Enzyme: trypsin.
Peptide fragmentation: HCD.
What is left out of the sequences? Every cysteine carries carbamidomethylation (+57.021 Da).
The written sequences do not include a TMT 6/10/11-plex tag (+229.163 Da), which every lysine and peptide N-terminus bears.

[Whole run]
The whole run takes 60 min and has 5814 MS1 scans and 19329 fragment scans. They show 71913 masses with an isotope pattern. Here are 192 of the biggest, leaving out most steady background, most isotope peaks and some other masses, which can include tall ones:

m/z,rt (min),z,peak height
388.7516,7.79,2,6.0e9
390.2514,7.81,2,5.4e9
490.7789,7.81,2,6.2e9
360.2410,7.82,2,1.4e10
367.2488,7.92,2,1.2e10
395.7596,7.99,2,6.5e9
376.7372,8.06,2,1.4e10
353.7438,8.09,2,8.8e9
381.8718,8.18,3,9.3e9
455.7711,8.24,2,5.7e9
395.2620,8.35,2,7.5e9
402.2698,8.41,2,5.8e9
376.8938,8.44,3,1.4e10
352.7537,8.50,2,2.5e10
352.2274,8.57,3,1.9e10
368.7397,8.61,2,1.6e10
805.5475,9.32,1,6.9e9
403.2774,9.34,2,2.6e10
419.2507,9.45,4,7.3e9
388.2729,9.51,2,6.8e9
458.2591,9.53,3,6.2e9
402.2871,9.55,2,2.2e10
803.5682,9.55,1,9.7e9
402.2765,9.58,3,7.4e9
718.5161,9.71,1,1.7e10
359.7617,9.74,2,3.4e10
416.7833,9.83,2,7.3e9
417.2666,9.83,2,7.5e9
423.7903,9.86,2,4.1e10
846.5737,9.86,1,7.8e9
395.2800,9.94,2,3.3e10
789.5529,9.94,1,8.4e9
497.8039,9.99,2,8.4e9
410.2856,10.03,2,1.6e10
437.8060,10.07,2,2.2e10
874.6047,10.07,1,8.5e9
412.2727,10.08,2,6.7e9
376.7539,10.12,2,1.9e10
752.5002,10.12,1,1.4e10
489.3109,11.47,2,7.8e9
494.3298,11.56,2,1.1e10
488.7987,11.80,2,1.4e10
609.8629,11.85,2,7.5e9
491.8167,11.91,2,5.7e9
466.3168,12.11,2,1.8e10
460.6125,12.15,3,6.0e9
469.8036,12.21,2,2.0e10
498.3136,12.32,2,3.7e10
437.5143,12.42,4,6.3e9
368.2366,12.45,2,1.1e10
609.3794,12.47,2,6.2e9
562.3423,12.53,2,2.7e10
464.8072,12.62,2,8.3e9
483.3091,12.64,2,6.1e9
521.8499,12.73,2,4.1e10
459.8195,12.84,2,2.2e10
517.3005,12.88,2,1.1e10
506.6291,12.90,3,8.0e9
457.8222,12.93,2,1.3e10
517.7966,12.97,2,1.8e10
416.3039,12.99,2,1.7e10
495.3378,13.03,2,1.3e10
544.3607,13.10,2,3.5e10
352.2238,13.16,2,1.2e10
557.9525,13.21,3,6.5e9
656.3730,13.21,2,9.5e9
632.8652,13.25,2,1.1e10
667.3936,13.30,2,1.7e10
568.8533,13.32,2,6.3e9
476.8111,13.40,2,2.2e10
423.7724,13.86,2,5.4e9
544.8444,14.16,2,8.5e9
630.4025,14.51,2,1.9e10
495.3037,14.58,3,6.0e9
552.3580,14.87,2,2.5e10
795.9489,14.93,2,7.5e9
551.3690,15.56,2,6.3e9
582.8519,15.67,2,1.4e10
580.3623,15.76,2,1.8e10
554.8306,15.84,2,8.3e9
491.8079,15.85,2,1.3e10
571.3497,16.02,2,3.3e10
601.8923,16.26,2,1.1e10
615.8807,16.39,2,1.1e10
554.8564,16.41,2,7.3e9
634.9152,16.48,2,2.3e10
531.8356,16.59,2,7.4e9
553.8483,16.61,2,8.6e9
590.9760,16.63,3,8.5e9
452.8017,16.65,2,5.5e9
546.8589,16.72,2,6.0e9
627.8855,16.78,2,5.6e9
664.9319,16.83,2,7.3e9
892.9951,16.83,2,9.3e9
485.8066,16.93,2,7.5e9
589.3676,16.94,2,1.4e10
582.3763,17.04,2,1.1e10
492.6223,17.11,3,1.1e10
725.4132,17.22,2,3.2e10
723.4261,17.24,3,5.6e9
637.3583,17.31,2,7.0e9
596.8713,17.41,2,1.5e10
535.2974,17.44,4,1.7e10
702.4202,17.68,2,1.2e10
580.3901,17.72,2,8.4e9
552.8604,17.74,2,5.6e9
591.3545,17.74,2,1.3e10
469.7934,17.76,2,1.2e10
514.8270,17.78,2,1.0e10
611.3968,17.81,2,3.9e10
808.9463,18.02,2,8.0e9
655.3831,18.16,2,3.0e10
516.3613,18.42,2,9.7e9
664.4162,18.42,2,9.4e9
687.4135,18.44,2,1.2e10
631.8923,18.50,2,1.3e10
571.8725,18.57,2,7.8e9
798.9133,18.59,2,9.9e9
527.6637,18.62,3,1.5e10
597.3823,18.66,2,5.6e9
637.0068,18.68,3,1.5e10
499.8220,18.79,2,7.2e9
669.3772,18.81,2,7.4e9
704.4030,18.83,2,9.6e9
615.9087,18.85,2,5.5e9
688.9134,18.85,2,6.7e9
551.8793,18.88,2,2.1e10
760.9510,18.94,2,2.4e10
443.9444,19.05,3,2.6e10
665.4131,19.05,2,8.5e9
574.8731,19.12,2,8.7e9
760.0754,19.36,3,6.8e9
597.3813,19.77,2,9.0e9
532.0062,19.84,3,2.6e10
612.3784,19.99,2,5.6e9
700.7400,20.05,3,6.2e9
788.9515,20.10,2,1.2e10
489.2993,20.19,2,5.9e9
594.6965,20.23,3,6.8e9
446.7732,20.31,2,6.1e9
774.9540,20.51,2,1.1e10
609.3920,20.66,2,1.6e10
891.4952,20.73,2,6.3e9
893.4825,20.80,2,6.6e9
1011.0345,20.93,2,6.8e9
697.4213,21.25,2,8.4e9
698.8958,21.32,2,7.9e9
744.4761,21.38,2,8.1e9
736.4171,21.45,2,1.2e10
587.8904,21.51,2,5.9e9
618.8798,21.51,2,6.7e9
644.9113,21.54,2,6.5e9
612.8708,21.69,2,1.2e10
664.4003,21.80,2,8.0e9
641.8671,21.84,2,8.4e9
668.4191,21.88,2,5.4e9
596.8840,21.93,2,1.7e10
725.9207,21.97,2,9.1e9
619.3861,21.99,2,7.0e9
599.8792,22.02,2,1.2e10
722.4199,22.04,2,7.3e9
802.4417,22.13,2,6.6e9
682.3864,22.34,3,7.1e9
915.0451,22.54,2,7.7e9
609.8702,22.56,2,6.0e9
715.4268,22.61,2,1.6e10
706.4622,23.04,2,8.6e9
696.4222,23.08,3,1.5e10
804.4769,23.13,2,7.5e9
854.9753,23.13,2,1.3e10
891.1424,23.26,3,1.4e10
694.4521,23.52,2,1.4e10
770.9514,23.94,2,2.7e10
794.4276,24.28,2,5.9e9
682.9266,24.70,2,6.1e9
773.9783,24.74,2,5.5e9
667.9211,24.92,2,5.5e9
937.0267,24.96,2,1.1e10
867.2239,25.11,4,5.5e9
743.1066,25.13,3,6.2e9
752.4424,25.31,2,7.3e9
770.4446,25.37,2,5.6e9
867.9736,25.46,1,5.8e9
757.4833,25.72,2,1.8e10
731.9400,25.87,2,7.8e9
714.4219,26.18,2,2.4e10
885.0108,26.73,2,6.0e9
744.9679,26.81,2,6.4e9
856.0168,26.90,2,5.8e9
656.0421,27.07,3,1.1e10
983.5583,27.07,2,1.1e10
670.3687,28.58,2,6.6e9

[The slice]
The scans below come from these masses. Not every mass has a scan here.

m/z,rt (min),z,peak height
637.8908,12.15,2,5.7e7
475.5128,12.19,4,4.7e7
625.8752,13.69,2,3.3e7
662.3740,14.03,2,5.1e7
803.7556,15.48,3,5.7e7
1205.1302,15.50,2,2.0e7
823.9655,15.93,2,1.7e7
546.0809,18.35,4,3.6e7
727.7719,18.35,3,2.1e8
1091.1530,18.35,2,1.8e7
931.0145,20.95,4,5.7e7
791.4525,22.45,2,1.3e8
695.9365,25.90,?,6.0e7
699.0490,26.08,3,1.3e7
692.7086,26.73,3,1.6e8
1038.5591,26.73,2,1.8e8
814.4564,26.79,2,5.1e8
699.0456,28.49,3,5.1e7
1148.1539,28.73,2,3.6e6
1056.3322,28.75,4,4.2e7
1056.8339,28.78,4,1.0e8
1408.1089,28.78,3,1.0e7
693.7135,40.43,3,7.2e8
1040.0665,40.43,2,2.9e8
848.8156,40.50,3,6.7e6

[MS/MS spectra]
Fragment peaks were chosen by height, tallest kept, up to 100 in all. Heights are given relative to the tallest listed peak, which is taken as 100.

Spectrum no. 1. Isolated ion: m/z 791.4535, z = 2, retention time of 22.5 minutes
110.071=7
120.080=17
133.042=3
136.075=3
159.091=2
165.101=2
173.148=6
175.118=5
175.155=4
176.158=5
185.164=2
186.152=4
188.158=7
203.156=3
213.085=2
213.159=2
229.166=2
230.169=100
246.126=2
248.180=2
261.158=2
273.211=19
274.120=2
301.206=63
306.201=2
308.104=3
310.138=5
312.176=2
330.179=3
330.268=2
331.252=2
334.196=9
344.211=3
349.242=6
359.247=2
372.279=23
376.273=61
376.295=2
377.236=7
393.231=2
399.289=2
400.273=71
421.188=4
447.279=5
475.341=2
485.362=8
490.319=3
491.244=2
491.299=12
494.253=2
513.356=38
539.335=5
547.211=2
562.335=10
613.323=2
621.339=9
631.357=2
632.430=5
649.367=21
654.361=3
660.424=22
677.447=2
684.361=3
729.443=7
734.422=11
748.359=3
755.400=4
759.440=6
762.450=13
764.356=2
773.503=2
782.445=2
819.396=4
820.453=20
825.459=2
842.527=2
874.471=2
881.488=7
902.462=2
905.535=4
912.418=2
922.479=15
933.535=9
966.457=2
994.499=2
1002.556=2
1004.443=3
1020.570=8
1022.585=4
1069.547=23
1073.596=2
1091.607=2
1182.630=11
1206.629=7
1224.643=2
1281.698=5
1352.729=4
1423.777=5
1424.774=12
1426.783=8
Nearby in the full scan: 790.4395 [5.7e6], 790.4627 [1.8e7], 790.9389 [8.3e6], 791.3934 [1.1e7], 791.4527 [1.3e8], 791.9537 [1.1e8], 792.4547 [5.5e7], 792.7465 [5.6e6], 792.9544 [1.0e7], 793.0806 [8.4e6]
Fragment assignments: 376.273: y1, 491.299: y2, 562.335: y3, 649.367: y4, 762.450: y5, 922.479: y6, 1069.547: y7, 1182.630: y8, 1281.698: y9, 301.206: b1, 400.273: b2, 513.356: b3, 660.424: b4, 820.453: b5, 933.535: b6, 1020.570: b7, 1091.607: b8, 1206.629: b9, 359.247: y1-NH3, 631.357: y4-H2O, 1002.556: b7-H2O, 1073.596: b8-H2O, 273.211: a1, 372.279: a2, 485.362: a3, 632.430: a4, 905.535: a6, 782.445: parent-H2O^2+, 185.164: int(VI-CO), 213.159: int(VI), 246.126: int(CL-CO), 261.158: int(IF), 274.120: int(CL), 308.104: int(FC), 421.188: int(IFC), 120.080: immonium F, 133.042: immonium C(cam), 230.169: tag ion
Assignment: AVIFCLSADK 99%

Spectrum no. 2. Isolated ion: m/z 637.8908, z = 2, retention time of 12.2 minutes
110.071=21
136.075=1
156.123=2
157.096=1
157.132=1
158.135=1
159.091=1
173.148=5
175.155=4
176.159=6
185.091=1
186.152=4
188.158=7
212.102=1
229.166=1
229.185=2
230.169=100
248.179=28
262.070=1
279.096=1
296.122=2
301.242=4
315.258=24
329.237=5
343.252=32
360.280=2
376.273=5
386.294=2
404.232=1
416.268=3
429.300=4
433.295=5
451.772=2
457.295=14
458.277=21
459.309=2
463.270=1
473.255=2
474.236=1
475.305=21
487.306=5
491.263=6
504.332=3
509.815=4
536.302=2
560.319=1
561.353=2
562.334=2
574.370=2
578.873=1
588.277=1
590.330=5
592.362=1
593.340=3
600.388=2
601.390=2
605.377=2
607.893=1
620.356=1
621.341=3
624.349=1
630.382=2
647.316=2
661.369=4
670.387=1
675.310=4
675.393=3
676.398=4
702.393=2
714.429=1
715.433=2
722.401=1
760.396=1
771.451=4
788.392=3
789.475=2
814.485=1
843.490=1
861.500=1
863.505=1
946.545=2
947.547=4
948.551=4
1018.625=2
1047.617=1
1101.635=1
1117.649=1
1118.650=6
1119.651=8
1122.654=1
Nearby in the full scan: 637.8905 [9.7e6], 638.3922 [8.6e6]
Fragment assignments: 376.273: y1, 433.295: y2, 504.332: y3, 561.353: y4, 675.393: y5, 946.545: y8, 329.237: b1, 416.268: b2, 487.306: b3, 600.388: b4, 714.429: b5, 771.451: b6, 301.242: a1, 459.309: a3, 230.169: tag ion
Assignment: VSAINGAGK 90%

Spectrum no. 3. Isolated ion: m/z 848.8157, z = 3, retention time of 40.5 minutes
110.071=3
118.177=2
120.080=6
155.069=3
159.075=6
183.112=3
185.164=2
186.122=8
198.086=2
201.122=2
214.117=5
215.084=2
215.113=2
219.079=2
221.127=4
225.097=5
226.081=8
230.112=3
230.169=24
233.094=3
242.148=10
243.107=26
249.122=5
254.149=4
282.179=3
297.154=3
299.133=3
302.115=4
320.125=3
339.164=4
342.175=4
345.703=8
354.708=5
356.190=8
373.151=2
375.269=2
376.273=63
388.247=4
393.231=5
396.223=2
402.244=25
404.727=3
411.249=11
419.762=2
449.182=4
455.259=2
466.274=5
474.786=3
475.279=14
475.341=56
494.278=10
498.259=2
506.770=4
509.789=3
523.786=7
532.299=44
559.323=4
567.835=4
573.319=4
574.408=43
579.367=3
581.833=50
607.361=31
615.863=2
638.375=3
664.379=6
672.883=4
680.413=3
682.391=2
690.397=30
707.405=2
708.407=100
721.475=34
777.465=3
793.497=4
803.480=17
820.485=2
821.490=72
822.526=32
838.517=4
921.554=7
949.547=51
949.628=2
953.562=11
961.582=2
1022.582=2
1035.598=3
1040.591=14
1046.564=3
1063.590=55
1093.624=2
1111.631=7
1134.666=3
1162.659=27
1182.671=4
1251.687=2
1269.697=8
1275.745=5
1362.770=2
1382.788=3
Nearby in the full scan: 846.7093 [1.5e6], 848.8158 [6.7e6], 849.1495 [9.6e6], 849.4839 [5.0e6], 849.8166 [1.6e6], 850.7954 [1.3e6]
Fragment assignments: 376.273: y1, 475.341: y2, 574.408: y3, 721.475: y4, 822.526: y5, 953.562: y6, 1040.591: y7, 1111.631: y8, 1182.671: y9, 1269.697: y10, 1382.788: y11, 393.231: b1, 494.278: b2, 607.361: b3, 708.407: b4, 821.490: b5, 949.547: b6, 1063.590: b7, 1162.659: b8, 1275.745: b9, 1362.770: b10, 1022.582: y7-H2O, 1093.624: y8-H2O, 1251.687: y10-H2O, 690.397: b4-H2O, 803.480: b5-H2O, 1046.564: b7-NH3, 579.367: a3, 680.413: a4, 793.497: a5, 921.554: a6, 1035.598: a7, 1134.666: a8, 159.075: int(SA), 183.112: int(LS-H2O), 186.122: int(NV-CO), 201.122: int(LS), 214.117: int(NV), 215.084: int(MT-H2O), 215.113: int(QN-CO), 219.079: int(SM), 221.127: int(TF-CO), 230.112: int(SAA), 233.094: int(MT), 242.148: int(IQ), 243.107: int(QN), 249.122: int(TF), 302.115: int(SMT-H2O), 320.125: int(SMT), 342.175: int(QNV), 356.190: int(IQN), 455.259: int(IQNV), 120.080: immonium F, 230.169: tag ion
Assignment: YTLTIQNVLSAASMTFVVK 99%

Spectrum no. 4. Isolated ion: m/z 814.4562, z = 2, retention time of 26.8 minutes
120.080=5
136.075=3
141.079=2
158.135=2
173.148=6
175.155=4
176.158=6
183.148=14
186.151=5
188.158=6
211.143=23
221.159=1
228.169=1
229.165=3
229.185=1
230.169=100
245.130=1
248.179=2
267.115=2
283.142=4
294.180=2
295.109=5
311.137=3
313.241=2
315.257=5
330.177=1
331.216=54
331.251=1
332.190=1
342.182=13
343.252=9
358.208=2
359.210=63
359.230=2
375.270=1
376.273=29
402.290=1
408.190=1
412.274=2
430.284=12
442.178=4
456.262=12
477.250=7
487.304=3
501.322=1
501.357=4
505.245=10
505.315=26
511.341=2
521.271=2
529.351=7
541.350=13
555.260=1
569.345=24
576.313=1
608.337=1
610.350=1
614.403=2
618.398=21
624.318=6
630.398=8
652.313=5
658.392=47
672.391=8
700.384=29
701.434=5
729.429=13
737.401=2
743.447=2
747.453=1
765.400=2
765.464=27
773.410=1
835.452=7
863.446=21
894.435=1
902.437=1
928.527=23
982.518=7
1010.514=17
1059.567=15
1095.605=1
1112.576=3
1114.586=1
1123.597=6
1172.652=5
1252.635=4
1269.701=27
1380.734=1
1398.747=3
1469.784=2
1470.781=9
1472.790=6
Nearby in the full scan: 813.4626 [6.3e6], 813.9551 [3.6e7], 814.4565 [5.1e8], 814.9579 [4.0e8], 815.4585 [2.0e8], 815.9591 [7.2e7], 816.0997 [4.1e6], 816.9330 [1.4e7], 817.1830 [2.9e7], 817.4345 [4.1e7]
Fragment assignments: 376.273: y1, 505.315: y2, 618.398: y3, 765.464: y4, 928.527: y5, 1059.567: y6, 1172.652: y7, 1269.701: y8, 359.210: b1, 456.262: b2, 569.345: b3, 700.384: b4, 863.446: b5, 1010.514: b6, 1123.597: b7, 1252.635: b8, 487.304: y2-H2O, 747.453: y4-H2O, 331.216: a1, 541.350: a3, 672.391: a4, 835.452: a5, 982.518: a6, 1095.605: a7, 183.148: int(PL-CO), 211.143: int(PL), 245.130: int(LM), 267.115: int(MY-CO), 283.142: int(YF-CO), 295.109: int(MY), 311.137: int(YF), 342.182: int(PLM), 408.190: int(LMY), 442.178: int(MYF), 505.245: int(PLMY), 555.260: int(LMYF), 652.313: int(PLMYF), 120.080: immonium F, 136.075: immonium Y, 230.169: tag ion
Assignment: EPLMYFIEK 99%

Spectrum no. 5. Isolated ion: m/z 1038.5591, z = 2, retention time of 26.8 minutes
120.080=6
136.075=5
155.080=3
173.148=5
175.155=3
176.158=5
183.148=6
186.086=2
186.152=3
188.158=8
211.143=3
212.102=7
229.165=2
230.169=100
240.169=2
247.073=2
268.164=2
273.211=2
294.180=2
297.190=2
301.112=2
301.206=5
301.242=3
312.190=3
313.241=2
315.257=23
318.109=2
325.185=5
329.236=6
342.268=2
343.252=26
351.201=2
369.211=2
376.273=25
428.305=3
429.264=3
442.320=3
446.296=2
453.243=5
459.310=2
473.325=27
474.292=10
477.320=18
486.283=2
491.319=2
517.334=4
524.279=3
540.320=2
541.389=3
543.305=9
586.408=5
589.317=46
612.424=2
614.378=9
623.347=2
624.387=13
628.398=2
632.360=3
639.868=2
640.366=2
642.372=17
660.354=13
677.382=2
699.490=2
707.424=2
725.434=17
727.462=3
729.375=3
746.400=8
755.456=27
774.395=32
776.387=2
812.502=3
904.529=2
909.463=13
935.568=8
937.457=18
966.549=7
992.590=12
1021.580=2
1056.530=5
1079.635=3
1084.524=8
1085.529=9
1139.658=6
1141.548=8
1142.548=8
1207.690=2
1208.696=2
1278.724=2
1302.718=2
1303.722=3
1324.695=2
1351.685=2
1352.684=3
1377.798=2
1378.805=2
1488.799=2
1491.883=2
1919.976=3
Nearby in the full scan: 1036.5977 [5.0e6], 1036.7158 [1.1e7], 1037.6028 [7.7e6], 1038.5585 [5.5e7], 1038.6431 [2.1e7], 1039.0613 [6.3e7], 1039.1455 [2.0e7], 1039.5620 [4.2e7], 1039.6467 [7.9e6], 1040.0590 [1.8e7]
Fragment assignments: 376.273: y1, 477.320: y2, 624.387: y3, 725.434: y4, 935.568: y6, 992.590: y7, 1139.658: y8, 1302.718: y9, 343.252: b1, 474.292: b2, 589.317: b3, 660.354: b4, 774.395: b5, 937.457: b6, 1084.524: b7, 1141.548: b8, 1351.685: b10, 459.310: y2-H2O, 707.424: y4-H2O, 315.257: a1, 446.296: a2, 632.360: a4, 746.400: a5, 909.463: a6, 1056.530: a7, 155.080: int(GP), 183.148: int(PI-CO), 186.086: int(AN), 211.143: int(PI), 247.073: int(MD), 268.164: int(GPI), 294.180: int(PIT-H2O), 301.112: int(DAN), 312.190: int(PIT), 318.109: int(MDA), 369.211: int(GPIT), 120.080: immonium F, 136.075: immonium Y, 230.169: tag ion, 1085.529: b7 M+1, 1142.548: b8 M+1, 1303.722: y9 M+1, 1352.684: b10 M+1
Assignment: IMDANYFGPITFTK 99%

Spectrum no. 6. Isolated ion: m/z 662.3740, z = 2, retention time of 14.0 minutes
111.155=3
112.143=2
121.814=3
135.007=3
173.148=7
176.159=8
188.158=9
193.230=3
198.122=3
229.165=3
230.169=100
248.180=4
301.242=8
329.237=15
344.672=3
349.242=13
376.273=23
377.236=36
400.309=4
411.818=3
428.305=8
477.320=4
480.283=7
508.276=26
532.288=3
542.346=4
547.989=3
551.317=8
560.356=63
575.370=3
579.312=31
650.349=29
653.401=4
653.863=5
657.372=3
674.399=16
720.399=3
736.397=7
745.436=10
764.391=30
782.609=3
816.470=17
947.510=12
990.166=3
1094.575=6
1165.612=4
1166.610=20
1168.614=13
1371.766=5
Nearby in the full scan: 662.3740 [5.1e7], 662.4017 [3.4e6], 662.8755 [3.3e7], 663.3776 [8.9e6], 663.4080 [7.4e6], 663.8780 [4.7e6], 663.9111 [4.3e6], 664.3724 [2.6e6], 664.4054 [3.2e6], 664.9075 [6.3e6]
Fragment assignments: 376.273: y1, 560.356: y3, 674.399: y4, 745.436: y5, 816.470: y6, 947.510: y7, 377.236: b1, 508.276: b2, 579.312: b3, 650.349: b4, 764.391: b5, 542.346: y3-H2O, 657.372: y4-NH3, 349.242: a1, 480.283: a2, 551.317: a3, 736.397: a5, 653.863: parent-NH3^2+, 230.169: tag ion
Assignment: FMAANPSK 99%

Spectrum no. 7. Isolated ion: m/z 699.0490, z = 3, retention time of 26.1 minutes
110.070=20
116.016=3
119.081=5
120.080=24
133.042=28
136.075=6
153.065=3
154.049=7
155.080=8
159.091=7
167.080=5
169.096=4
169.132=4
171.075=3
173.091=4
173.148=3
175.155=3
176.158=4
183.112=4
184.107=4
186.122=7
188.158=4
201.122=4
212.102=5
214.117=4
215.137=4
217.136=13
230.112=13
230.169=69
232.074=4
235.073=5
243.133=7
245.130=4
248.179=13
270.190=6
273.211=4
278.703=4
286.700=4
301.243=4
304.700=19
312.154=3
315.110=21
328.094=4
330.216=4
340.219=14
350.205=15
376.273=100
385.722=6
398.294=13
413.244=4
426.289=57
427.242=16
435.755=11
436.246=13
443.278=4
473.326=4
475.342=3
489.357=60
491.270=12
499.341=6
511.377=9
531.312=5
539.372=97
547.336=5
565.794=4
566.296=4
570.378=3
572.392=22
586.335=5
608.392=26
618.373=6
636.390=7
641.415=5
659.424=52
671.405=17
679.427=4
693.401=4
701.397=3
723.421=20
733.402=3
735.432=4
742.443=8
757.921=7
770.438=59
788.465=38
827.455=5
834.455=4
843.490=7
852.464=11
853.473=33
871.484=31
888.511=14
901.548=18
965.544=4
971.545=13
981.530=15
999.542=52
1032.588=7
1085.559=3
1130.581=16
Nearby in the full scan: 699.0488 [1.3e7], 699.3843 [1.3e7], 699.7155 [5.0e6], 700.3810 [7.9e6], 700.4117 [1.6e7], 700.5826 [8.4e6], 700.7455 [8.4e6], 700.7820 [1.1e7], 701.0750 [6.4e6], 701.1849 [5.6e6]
Fragment assignments: 376.273: y1, 489.357: y2, 636.390: y3, 723.421: y4, 852.464: y5, 965.544: y6, 426.289: b2, 539.372: b3, 770.438: b5, 871.484: b6, 999.542: b7, 1130.581: b8, 572.392: y3-CH4SO, 659.424: y4-CH4SO, 788.465: y5-CH4SO, 834.455: y5-H2O, 901.548: y6-CH4SO, 1032.588: y7-CH4SO, 853.473: b6-H2O, 981.530: b7-H2O, 398.294: a2, 511.377: a3, 742.443: a5, 843.490: a6, 971.545: a7, 155.080: int(AT-H2O), 173.091: int(AT), 212.102: int(TQ-H2O), 215.137: int(LE-CO), 217.136: int(ML-CO), 230.112: int(TQ), 232.074: int(CA), 235.073: int(SM[+15.9949]), 243.133: int(LE), 245.130: int(ML), 133.042: immonium C(cam), 230.169: tag ion
Assignment: PVICATQMLESM[+15.9949]IK 99%

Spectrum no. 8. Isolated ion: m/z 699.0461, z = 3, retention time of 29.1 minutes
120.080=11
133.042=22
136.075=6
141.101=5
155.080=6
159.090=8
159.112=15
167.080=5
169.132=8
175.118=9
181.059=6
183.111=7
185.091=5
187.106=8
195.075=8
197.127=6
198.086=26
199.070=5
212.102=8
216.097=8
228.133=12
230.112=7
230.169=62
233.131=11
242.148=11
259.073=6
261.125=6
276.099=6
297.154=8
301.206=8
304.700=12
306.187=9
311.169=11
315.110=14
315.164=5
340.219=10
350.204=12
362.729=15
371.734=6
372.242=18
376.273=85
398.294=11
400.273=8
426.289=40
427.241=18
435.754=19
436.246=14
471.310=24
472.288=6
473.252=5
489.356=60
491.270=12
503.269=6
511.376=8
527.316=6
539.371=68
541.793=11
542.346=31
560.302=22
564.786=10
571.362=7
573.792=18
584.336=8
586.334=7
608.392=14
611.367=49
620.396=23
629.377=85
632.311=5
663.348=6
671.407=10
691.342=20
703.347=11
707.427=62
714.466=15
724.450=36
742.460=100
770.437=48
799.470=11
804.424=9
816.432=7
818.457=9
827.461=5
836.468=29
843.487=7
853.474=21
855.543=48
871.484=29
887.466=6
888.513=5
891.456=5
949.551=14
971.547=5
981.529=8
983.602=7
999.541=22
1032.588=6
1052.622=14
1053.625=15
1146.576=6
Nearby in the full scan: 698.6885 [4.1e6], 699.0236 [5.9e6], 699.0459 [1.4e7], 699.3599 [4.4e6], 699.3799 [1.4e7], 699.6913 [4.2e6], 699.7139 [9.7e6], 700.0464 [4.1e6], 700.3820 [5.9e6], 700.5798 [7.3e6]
The same precursor as scan 7, but 3 min later. A modification may sit on another residue here, which would move the fragments between the two sites. The peaks in common include scan 7's b2, b3, b5, b6, b7, y1 and y2.
Fragment assignments: 376.273: y1, 489.356: y2, 620.396: y3, 707.427: y4, 836.468: y5, 949.551: y6, 663.348: y9^2+, 426.289: b2, 539.371: b3, 770.437: b5, 871.484: b6, 999.541: b7, 1146.576: b8, 818.457: y5-H2O, 1032.588: y7-CH4SO, 853.474: b6-H2O, 981.529: b7-H2O, 398.294: a2, 511.376: a3, 843.487: a6, 971.547: a7, 133.042: immonium C(cam), 230.169: tag ion
Assignment: PVICATQM[+15.9949]LESMIK 99%

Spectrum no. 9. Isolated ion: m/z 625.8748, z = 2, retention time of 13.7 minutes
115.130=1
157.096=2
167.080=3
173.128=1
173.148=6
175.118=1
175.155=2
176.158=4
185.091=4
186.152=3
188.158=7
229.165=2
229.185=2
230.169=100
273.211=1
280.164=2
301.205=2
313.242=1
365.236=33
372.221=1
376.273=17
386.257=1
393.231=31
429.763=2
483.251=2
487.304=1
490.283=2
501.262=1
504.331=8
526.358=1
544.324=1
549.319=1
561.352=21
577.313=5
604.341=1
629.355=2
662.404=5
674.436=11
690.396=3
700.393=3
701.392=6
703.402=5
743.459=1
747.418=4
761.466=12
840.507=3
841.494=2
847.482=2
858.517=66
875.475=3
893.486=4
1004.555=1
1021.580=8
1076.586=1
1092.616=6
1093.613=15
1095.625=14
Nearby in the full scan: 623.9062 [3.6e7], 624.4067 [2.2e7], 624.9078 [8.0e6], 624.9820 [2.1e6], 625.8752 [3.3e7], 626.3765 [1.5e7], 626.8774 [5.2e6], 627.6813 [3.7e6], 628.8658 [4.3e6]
Fragment assignments: 376.273: y1, 504.331: y2, 561.352: y3, 674.436: y4, 761.466: y5, 858.517: y6, 429.763: y6^2+, 393.231: b1, 490.283: b2, 577.313: b3, 690.396: b4, 747.418: b5, 875.475: b6, 487.304: y2-NH3, 544.324: y3-NH3, 743.459: y5-H2O, 840.507: y6-H2O, 841.494: y6-NH3, 365.236: a1, 549.319: a3, 662.404: a4, 847.482: a6, 157.096: int(PS-CO), 167.080: int(PS-H2O), 185.091: int(PS), 483.251: int(PSLGQ), 230.169: tag ion
Assignment: YPSLGQK 99%

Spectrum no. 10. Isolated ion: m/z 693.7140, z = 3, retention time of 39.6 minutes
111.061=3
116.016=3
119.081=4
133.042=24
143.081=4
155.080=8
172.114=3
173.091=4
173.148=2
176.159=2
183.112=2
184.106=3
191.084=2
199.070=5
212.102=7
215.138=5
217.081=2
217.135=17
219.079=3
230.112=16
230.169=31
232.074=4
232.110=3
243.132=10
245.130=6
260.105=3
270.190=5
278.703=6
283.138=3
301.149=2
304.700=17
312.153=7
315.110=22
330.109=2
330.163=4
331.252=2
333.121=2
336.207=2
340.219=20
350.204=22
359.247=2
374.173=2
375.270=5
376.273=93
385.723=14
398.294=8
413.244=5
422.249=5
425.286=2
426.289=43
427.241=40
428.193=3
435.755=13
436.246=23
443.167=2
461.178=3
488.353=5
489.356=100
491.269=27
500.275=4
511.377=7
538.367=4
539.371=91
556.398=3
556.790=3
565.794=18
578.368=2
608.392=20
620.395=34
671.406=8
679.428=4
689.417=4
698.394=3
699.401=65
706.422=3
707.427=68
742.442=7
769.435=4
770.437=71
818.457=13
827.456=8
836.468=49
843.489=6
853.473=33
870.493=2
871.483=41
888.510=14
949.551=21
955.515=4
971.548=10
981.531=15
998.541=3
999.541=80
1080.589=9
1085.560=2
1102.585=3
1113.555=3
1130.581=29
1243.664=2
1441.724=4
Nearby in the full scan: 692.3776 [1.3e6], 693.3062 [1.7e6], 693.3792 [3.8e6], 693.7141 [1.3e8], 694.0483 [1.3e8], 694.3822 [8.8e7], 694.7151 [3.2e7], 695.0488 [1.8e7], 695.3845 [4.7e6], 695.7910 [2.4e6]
Relative to scan 8, the neutral mass is about 16.00 Da lighter. Shared peaks include that scan's b6, b7, y1, y2, y3, y4, y5 and y6. Shifted by that mass: scan 8's b8 to 1130.581.
Fragment assignments: 376.273: y1, 489.356: y2, 620.395: y3, 707.427: y4, 836.468: y5, 949.551: y6, 1080.589: y7, 426.289: b2, 539.371: b3, 699.401: b4, 770.437: b5, 871.483: b6, 999.541: b7, 1130.581: b8, 1243.664: b9, 359.247: y1-NH3, 689.417: y4-H2O, 818.457: y5-H2O, 853.473: b6-H2O, 981.531: b7-H2O, 1113.555: b8-NH3, 1441.724: b11-H2O, 398.294: a2, 511.377: a3, 671.406: a4, 742.442: a5, 843.489: a6, 971.548: a7, 1102.585: a8, 155.080: int(AT-H2O), 173.091: int(AT), 191.084: int(SM-CO), 199.070: int(ES-H2O), 212.102: int(TQ-H2O), 215.138: int(LE-CO), 217.081: int(ES), 217.135: int(ML-CO), 219.079: int(SM), 230.112: int(TQ), 232.074: int(CA), 232.110: int(QM-CO), 243.132: int(LE), 245.130: int(ML), 260.105: int(QM), 283.138: int(ATQ-H2O), 301.149: int(ATQ), 312.153: int(LES-H2O), 315.110: int(CAT-H2O), 330.163: int(LES), 333.121: int(CAT), 374.173: int(MLE), 461.178: int(CATQ), 133.042: immonium C(cam), 230.169: tag ion
Assignment: PVICATQMLESMIK 99%

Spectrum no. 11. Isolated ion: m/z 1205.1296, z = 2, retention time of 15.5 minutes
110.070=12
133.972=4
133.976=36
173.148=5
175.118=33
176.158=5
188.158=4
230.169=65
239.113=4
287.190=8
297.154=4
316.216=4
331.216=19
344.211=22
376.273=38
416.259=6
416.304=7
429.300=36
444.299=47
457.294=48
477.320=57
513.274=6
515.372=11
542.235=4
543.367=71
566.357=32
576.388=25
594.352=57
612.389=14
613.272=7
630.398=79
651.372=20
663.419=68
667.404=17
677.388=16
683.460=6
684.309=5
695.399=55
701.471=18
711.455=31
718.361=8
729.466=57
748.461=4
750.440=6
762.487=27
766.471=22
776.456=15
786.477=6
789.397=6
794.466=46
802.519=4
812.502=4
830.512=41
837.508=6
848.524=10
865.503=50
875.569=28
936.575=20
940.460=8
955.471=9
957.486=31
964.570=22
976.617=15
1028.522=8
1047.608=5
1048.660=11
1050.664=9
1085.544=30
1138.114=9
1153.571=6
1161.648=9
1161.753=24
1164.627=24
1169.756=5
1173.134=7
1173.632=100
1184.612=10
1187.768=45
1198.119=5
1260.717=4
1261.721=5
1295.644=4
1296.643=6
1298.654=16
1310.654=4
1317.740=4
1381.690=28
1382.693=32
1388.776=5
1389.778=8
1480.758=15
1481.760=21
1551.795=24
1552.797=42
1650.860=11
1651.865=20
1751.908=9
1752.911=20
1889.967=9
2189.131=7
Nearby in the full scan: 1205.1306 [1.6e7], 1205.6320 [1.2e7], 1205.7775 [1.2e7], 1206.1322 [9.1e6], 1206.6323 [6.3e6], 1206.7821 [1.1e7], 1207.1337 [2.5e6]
Fragment assignments: 175.118: y1, 416.259: y4, 718.361: y7, 789.397: y8, 957.486: y10, 1028.522: y11, 1085.544: y12, 1184.612: y13, 1298.654: y14, 287.190: b1, 344.211: b2, 457.294: b3, 594.352: b4, 695.399: b5, 794.466: b6, 865.503: b7, 964.570: b8, 513.274: y5-NH3, 940.460: y10-NH3, 1381.690: y15-CH4SO, 1480.758: y16-CH4SO, 1551.795: y17-CH4SO, 1650.860: y18-CH4SO, 1751.908: y19-CH4SO, 677.388: b5-H2O, 776.456: b6-H2O, 1047.608: b9-CH4SO, 1161.648: b10-CH4SO, 1260.717: b11-CH4SO, 1317.740: b12-CH4SO, 1388.776: b13-CH4SO, 316.216: a2, 429.300: a3, 566.357: a4, 667.404: a5, 766.471: a6, 837.508: a7, 936.575: a8, 1173.134: parent-CH4SO^2+, 297.154: int(GAPA), 542.235: int(PAAGMN), 110.070: immonium H, 230.169: tag ion, 1261.721: b11-CH4SO M+1, 1382.693: y15-CH4SO M+1, 1389.778: b13-CH4SO M+1, 1481.760: y16-CH4SO M+1, 1552.797: y17-CH4SO M+1, 1651.865: y18-CH4SO M+1
Assignment: GGLHTVAVM[+15.9949]NVGAPAAGMNAAVR 99%

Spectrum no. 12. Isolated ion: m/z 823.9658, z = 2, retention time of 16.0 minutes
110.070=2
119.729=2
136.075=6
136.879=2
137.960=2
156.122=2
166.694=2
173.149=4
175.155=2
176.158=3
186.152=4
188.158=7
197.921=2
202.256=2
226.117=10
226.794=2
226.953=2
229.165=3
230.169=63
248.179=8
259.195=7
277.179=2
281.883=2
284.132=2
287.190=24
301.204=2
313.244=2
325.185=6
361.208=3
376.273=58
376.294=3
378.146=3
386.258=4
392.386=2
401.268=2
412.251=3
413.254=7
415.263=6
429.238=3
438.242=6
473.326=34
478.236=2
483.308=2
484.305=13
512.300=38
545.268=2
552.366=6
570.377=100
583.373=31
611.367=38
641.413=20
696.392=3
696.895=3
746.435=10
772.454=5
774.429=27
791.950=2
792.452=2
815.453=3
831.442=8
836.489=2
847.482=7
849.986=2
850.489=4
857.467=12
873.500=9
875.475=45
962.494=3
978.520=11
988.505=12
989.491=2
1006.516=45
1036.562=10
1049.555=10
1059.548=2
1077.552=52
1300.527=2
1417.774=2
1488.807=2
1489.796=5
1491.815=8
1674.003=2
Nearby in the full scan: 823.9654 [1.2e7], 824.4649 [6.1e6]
Fragment assignments: 376.273: y1, 473.326: y2, 570.377: y3, 641.413: y4, 772.454: y5, 873.500: y6, 1036.562: y7, 287.190: b1, 512.300: b3, 611.367: b4, 774.429: b5, 875.475: b6, 1006.516: b7, 1077.552: b8, 552.366: y3-H2O, 857.467: b6-H2O, 988.505: b7-H2O, 989.491: b7-NH3, 1059.548: b8-H2O, 259.195: a1, 484.305: a3, 583.373: a4, 746.435: a5, 847.482: a6, 978.520: a7, 1049.555: a8, 815.453: parent-NH3^2+, 226.117: int(PQ), 325.185: int(PQV), 136.075: immonium Y, 230.169: tag ion
Assignment: GPQVYTMAPPK 99%

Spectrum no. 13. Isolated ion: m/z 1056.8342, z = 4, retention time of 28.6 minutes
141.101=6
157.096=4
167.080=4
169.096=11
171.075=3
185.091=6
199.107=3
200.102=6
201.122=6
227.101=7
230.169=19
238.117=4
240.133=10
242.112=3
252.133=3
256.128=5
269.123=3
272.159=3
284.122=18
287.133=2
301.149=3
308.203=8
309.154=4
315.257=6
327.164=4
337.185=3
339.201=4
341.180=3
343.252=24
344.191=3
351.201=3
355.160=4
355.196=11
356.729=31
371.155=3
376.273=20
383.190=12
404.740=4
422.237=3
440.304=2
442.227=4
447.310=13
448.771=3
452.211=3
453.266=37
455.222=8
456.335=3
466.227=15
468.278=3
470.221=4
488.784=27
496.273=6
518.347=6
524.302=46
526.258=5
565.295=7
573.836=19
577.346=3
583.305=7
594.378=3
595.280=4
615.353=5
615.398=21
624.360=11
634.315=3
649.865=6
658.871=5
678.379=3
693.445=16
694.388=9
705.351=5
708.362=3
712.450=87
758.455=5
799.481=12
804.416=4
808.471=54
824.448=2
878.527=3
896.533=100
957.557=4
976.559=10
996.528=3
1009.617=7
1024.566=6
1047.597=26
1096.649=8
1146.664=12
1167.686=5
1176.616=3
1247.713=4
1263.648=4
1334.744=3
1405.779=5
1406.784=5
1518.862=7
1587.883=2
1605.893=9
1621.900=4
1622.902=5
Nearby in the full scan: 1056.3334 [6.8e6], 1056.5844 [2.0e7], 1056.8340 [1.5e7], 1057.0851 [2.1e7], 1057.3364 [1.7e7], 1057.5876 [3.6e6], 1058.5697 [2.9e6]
Fragment assignments: 376.273: y1, 447.310: y2, 518.347: y3, 615.398: y4, 308.203: y4^2+, 712.450: y5, 356.729: y5^2+, 799.481: y6, 896.533: y7, 448.771: y7^2+, 1009.617: y8, 1096.649: y9, 1167.686: y10, 1621.900: y15, 343.252: b1, 440.304: b2, 594.378: b4, 693.445: b5, 808.471: b6, 976.559: b8, 1047.597: b9, 1146.664: b10, 1247.713: b11, 1334.744: b12, 1405.779: b13, 1518.862: b14, 1605.893: b15, 878.527: y7-H2O, 1587.883: b15-H2O, 315.257: a1, 141.101: int(PA-CO), 157.096: int(GV), 167.080: int(SP-H2O), 169.096: int(PA), 185.091: int(SP), 199.107: int(TP), 200.102: int(QA), 201.122: int(VT), 227.101: int(PE), 238.117: int(PAS-H2O), 240.133: int(PAA), 252.133: int(PPG), 256.128: int(PAS), 269.123: int(SAQ-H2O), 272.159: int(AVT), 284.122: int(DPA), 287.133: int(SAQ), 301.149: int(QAT), 327.164: int(PASA), 337.185: int(PPAA), 339.201: int(PAAV), 341.180: int(ATPA), 351.201: int(PPGV), 355.160: int(DPAA), 371.155: int(SPEG), 383.190: int(VDPA), 455.222: int(PASAQ), 466.227: int(PPGVD), 496.273: int(PEGVL), 526.258: int(PASAQA), 583.305: int(PEGVLS), 230.169: tag ion, 1406.784: b13 M+1, 1622.902: y15 M+1
Assignment: LPPGVDPAAVTSALSPEGVLSIQATPASAQASLPSPPAAK picked at isotope +2 98%

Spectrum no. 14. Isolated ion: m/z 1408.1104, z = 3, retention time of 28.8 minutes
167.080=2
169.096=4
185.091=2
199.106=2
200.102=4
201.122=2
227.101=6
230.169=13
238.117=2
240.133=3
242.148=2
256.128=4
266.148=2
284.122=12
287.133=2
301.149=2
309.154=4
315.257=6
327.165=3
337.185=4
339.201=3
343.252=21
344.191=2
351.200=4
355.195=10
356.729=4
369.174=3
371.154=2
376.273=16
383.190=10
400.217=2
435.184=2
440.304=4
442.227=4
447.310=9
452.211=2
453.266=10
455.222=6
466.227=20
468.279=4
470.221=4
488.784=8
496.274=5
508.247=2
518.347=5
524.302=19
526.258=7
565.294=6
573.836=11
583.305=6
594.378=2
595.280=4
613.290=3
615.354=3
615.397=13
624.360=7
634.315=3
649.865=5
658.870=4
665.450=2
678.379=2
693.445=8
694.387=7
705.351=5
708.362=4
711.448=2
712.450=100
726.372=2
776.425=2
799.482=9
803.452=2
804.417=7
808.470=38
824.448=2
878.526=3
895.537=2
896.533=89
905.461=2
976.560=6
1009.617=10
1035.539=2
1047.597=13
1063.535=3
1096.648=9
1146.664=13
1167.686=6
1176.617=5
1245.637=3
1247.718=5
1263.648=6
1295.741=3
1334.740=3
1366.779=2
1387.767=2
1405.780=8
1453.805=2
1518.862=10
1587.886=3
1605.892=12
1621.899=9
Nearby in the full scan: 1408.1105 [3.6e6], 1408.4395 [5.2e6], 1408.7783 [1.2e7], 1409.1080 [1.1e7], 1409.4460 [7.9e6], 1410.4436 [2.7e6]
Fragment assignments: 376.273: y1, 447.310: y2, 518.347: y3, 615.397: y4, 712.450: y5, 356.729: y5^2+, 799.482: y6, 896.533: y7, 1009.617: y8, 1096.648: y9, 1167.686: y10, 1295.741: y11, 1366.779: y12, 1453.805: y13, 1621.899: y15, 343.252: b1, 440.304: b2, 594.378: b4, 693.445: b5, 808.470: b6, 976.560: b8, 1047.597: b9, 1146.664: b10, 1247.718: b11, 1334.740: b12, 1405.780: b13, 1518.862: b14, 1605.892: b15, 878.526: y7-H2O, 1387.767: b13-H2O, 1587.886: b15-H2O, 315.257: a1, 665.450: a5, 167.080: int(SP-H2O), 169.096: int(PA), 185.091: int(SP), 199.106: int(TP), 200.102: int(QA), 201.122: int(VT), 227.101: int(PE), 238.117: int(PAS-H2O), 240.133: int(PAA), 242.148: int(IQ), 256.128: int(PAS), 266.148: int(PPA), 284.122: int(DPA), 287.133: int(SAQ), 301.149: int(QAT), 327.165: int(PASA), 337.185: int(PPAA), 339.201: int(PAAV), 351.200: int(PPGV), 369.174: int(PGVD), 371.154: int(SPEG), 383.190: int(VDPA), 400.217: int(SIQA), 455.222: int(PASAQ), 466.227: int(PPGVD), 496.274: int(PEGVL), 526.258: int(PASAQA), 583.305: int(PEGVLS), 230.169: tag ion
Assignment: LPPGVDPAAVTSALSPEGVLSIQATPASAQASLPSPPAAK 99%

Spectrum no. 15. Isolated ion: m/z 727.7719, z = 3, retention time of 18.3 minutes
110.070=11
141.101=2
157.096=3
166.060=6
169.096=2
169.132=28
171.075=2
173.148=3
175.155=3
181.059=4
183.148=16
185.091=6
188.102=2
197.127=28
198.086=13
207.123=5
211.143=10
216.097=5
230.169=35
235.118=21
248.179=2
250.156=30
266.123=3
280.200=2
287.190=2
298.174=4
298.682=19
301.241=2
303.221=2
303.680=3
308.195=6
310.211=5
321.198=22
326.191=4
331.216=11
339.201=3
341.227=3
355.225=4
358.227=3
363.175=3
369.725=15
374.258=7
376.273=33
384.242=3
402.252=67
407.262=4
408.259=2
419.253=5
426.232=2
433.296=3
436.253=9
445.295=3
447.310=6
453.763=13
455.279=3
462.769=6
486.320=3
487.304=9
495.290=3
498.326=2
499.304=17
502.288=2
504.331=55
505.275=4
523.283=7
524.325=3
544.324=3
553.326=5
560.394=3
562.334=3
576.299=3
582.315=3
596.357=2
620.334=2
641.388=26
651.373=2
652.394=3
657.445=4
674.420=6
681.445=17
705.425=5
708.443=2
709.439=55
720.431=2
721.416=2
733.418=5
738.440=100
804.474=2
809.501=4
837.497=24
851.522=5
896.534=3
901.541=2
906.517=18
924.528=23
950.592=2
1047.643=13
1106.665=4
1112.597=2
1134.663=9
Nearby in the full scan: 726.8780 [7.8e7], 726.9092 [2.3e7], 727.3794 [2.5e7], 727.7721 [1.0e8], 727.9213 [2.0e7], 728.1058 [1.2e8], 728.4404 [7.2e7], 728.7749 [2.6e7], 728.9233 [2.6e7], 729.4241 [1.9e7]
Fragment assignments: 376.273: y1, 504.331: y2, 641.388: y3, 321.198: y3^2+, 738.440: y4, 369.725: y4^2+, 851.522: y5, 950.592: y6, 1047.643: y7, 524.325: y7^2+, 331.216: b1, 402.252: b2, 499.304: b3, 596.357: b4, 709.439: b5, 837.497: b6, 924.528: b7, 1134.663: b9, 486.320: y2-H2O, 487.304: y2-NH3, 720.431: y4-H2O, 721.416: y4-NH3, 384.242: b2-H2O, 906.517: b7-H2O, 303.221: a1, 374.258: a2, 681.445: a5, 809.501: a6, 896.534: a7, 1106.665: a9, 141.101: int(AP-CO), 157.096: int(SP-CO), 169.096: int(AP), 169.132: int(PV-CO), 183.148: int(PI-CO), 185.091: int(SP), 188.102: int(QS-CO), 197.127: int(PV), 198.086: int(QS-H2O), 207.123: int(PH-CO), 211.143: int(PI), 216.097: int(QS), 235.118: int(PH), 266.123: int(HQ), 298.174: int(SPL), 308.195: int(PPI), 310.211: int(LPV), 339.201: int(PIQ), 363.175: int(PHQ), 407.262: int(PLPV), 426.232: int(PIQS), 436.253: int(PPIQ), 523.283: int(PPIQS), 544.324: int(PVIPH), 620.334: int(PPIQSP), 110.070: immonium H, 230.169: tag ion
Assignment: TAPPIQSPLPVIPHQK 99%

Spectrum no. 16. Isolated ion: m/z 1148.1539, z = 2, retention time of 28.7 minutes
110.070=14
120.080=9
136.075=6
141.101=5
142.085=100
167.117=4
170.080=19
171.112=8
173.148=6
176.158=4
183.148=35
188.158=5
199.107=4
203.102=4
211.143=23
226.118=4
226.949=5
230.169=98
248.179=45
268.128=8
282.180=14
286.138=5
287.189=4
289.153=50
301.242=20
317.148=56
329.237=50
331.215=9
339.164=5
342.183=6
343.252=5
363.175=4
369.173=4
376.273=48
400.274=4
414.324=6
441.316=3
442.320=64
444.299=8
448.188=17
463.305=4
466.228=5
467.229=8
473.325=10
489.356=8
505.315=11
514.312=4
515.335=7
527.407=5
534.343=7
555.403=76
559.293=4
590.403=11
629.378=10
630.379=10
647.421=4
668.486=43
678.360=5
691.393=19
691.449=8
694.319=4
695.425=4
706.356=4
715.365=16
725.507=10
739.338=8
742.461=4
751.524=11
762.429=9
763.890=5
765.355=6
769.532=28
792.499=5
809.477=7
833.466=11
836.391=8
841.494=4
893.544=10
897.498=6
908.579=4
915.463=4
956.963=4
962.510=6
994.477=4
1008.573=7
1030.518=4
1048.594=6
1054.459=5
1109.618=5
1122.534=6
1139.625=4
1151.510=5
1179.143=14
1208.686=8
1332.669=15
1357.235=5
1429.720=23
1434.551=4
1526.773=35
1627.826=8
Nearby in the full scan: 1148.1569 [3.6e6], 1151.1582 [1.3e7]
Fragment assignments: 376.273: y1, 505.315: y2, 691.393: y3, 762.429: y4, 833.466: y5, 962.510: y6, 1122.534: y7, 1332.669: y9, 1429.720: y10, 715.365: y10^2+, 1526.773: y11, 763.890: y11^2+, 1627.826: y12, 329.237: b1, 442.320: b2, 555.403: b3, 668.486: b4, 769.532: b5, 706.356: y10-H2O^2+, 751.524: b5-H2O, 301.242: a1, 414.324: a2, 527.407: a3, 694.319: int(PPPLCE), 230.169: tag ion
Assignment: VILITPPPLCEAAWEK 99%

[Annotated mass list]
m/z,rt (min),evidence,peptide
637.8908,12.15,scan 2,VSAINGAGK
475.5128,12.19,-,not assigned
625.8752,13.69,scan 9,YPSLGQK
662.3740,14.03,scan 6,FMAANPSK
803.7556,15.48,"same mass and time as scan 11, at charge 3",GGLHTVAVM[+15.9949]NVGAPAAGMNAAVR
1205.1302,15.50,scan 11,GGLHTVAVM[+15.9949]NVGAPAAGMNAAVR
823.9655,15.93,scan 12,GPQVYTMAPPK
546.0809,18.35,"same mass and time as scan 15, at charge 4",TAPPIQSPLPVIPHQK
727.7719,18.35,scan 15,TAPPIQSPLPVIPHQK
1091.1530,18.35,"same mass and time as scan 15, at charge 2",TAPPIQSPLPVIPHQK
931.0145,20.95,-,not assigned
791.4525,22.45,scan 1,AVIFCLSADK
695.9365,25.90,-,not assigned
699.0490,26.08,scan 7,PVICATQMLESM[+15.9949]IK
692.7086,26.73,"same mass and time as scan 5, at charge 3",IMDANYFGPITFTK
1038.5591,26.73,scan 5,IMDANYFGPITFTK
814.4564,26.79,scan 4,EPLMYFIEK
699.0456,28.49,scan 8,PVICATQM[+15.9949]LESMIK
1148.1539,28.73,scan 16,VILITPPPLCEAAWEK
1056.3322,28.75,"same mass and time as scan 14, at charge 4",LPPGVDPAAVTSALSPEGVLSIQATPASAQASLPSPPAAK
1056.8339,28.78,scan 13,LPPGVDPAAVTSALSPEGVLSIQATPASAQASLPSPPAAK picked at isotope +2
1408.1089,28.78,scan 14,LPPGVDPAAVTSALSPEGVLSIQATPASAQASLPSPPAAK
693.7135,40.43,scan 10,PVICATQMLESMIK
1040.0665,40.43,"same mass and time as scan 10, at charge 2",PVICATQMLESMIK
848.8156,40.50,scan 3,YTLTIQNVLSAASMTFVVK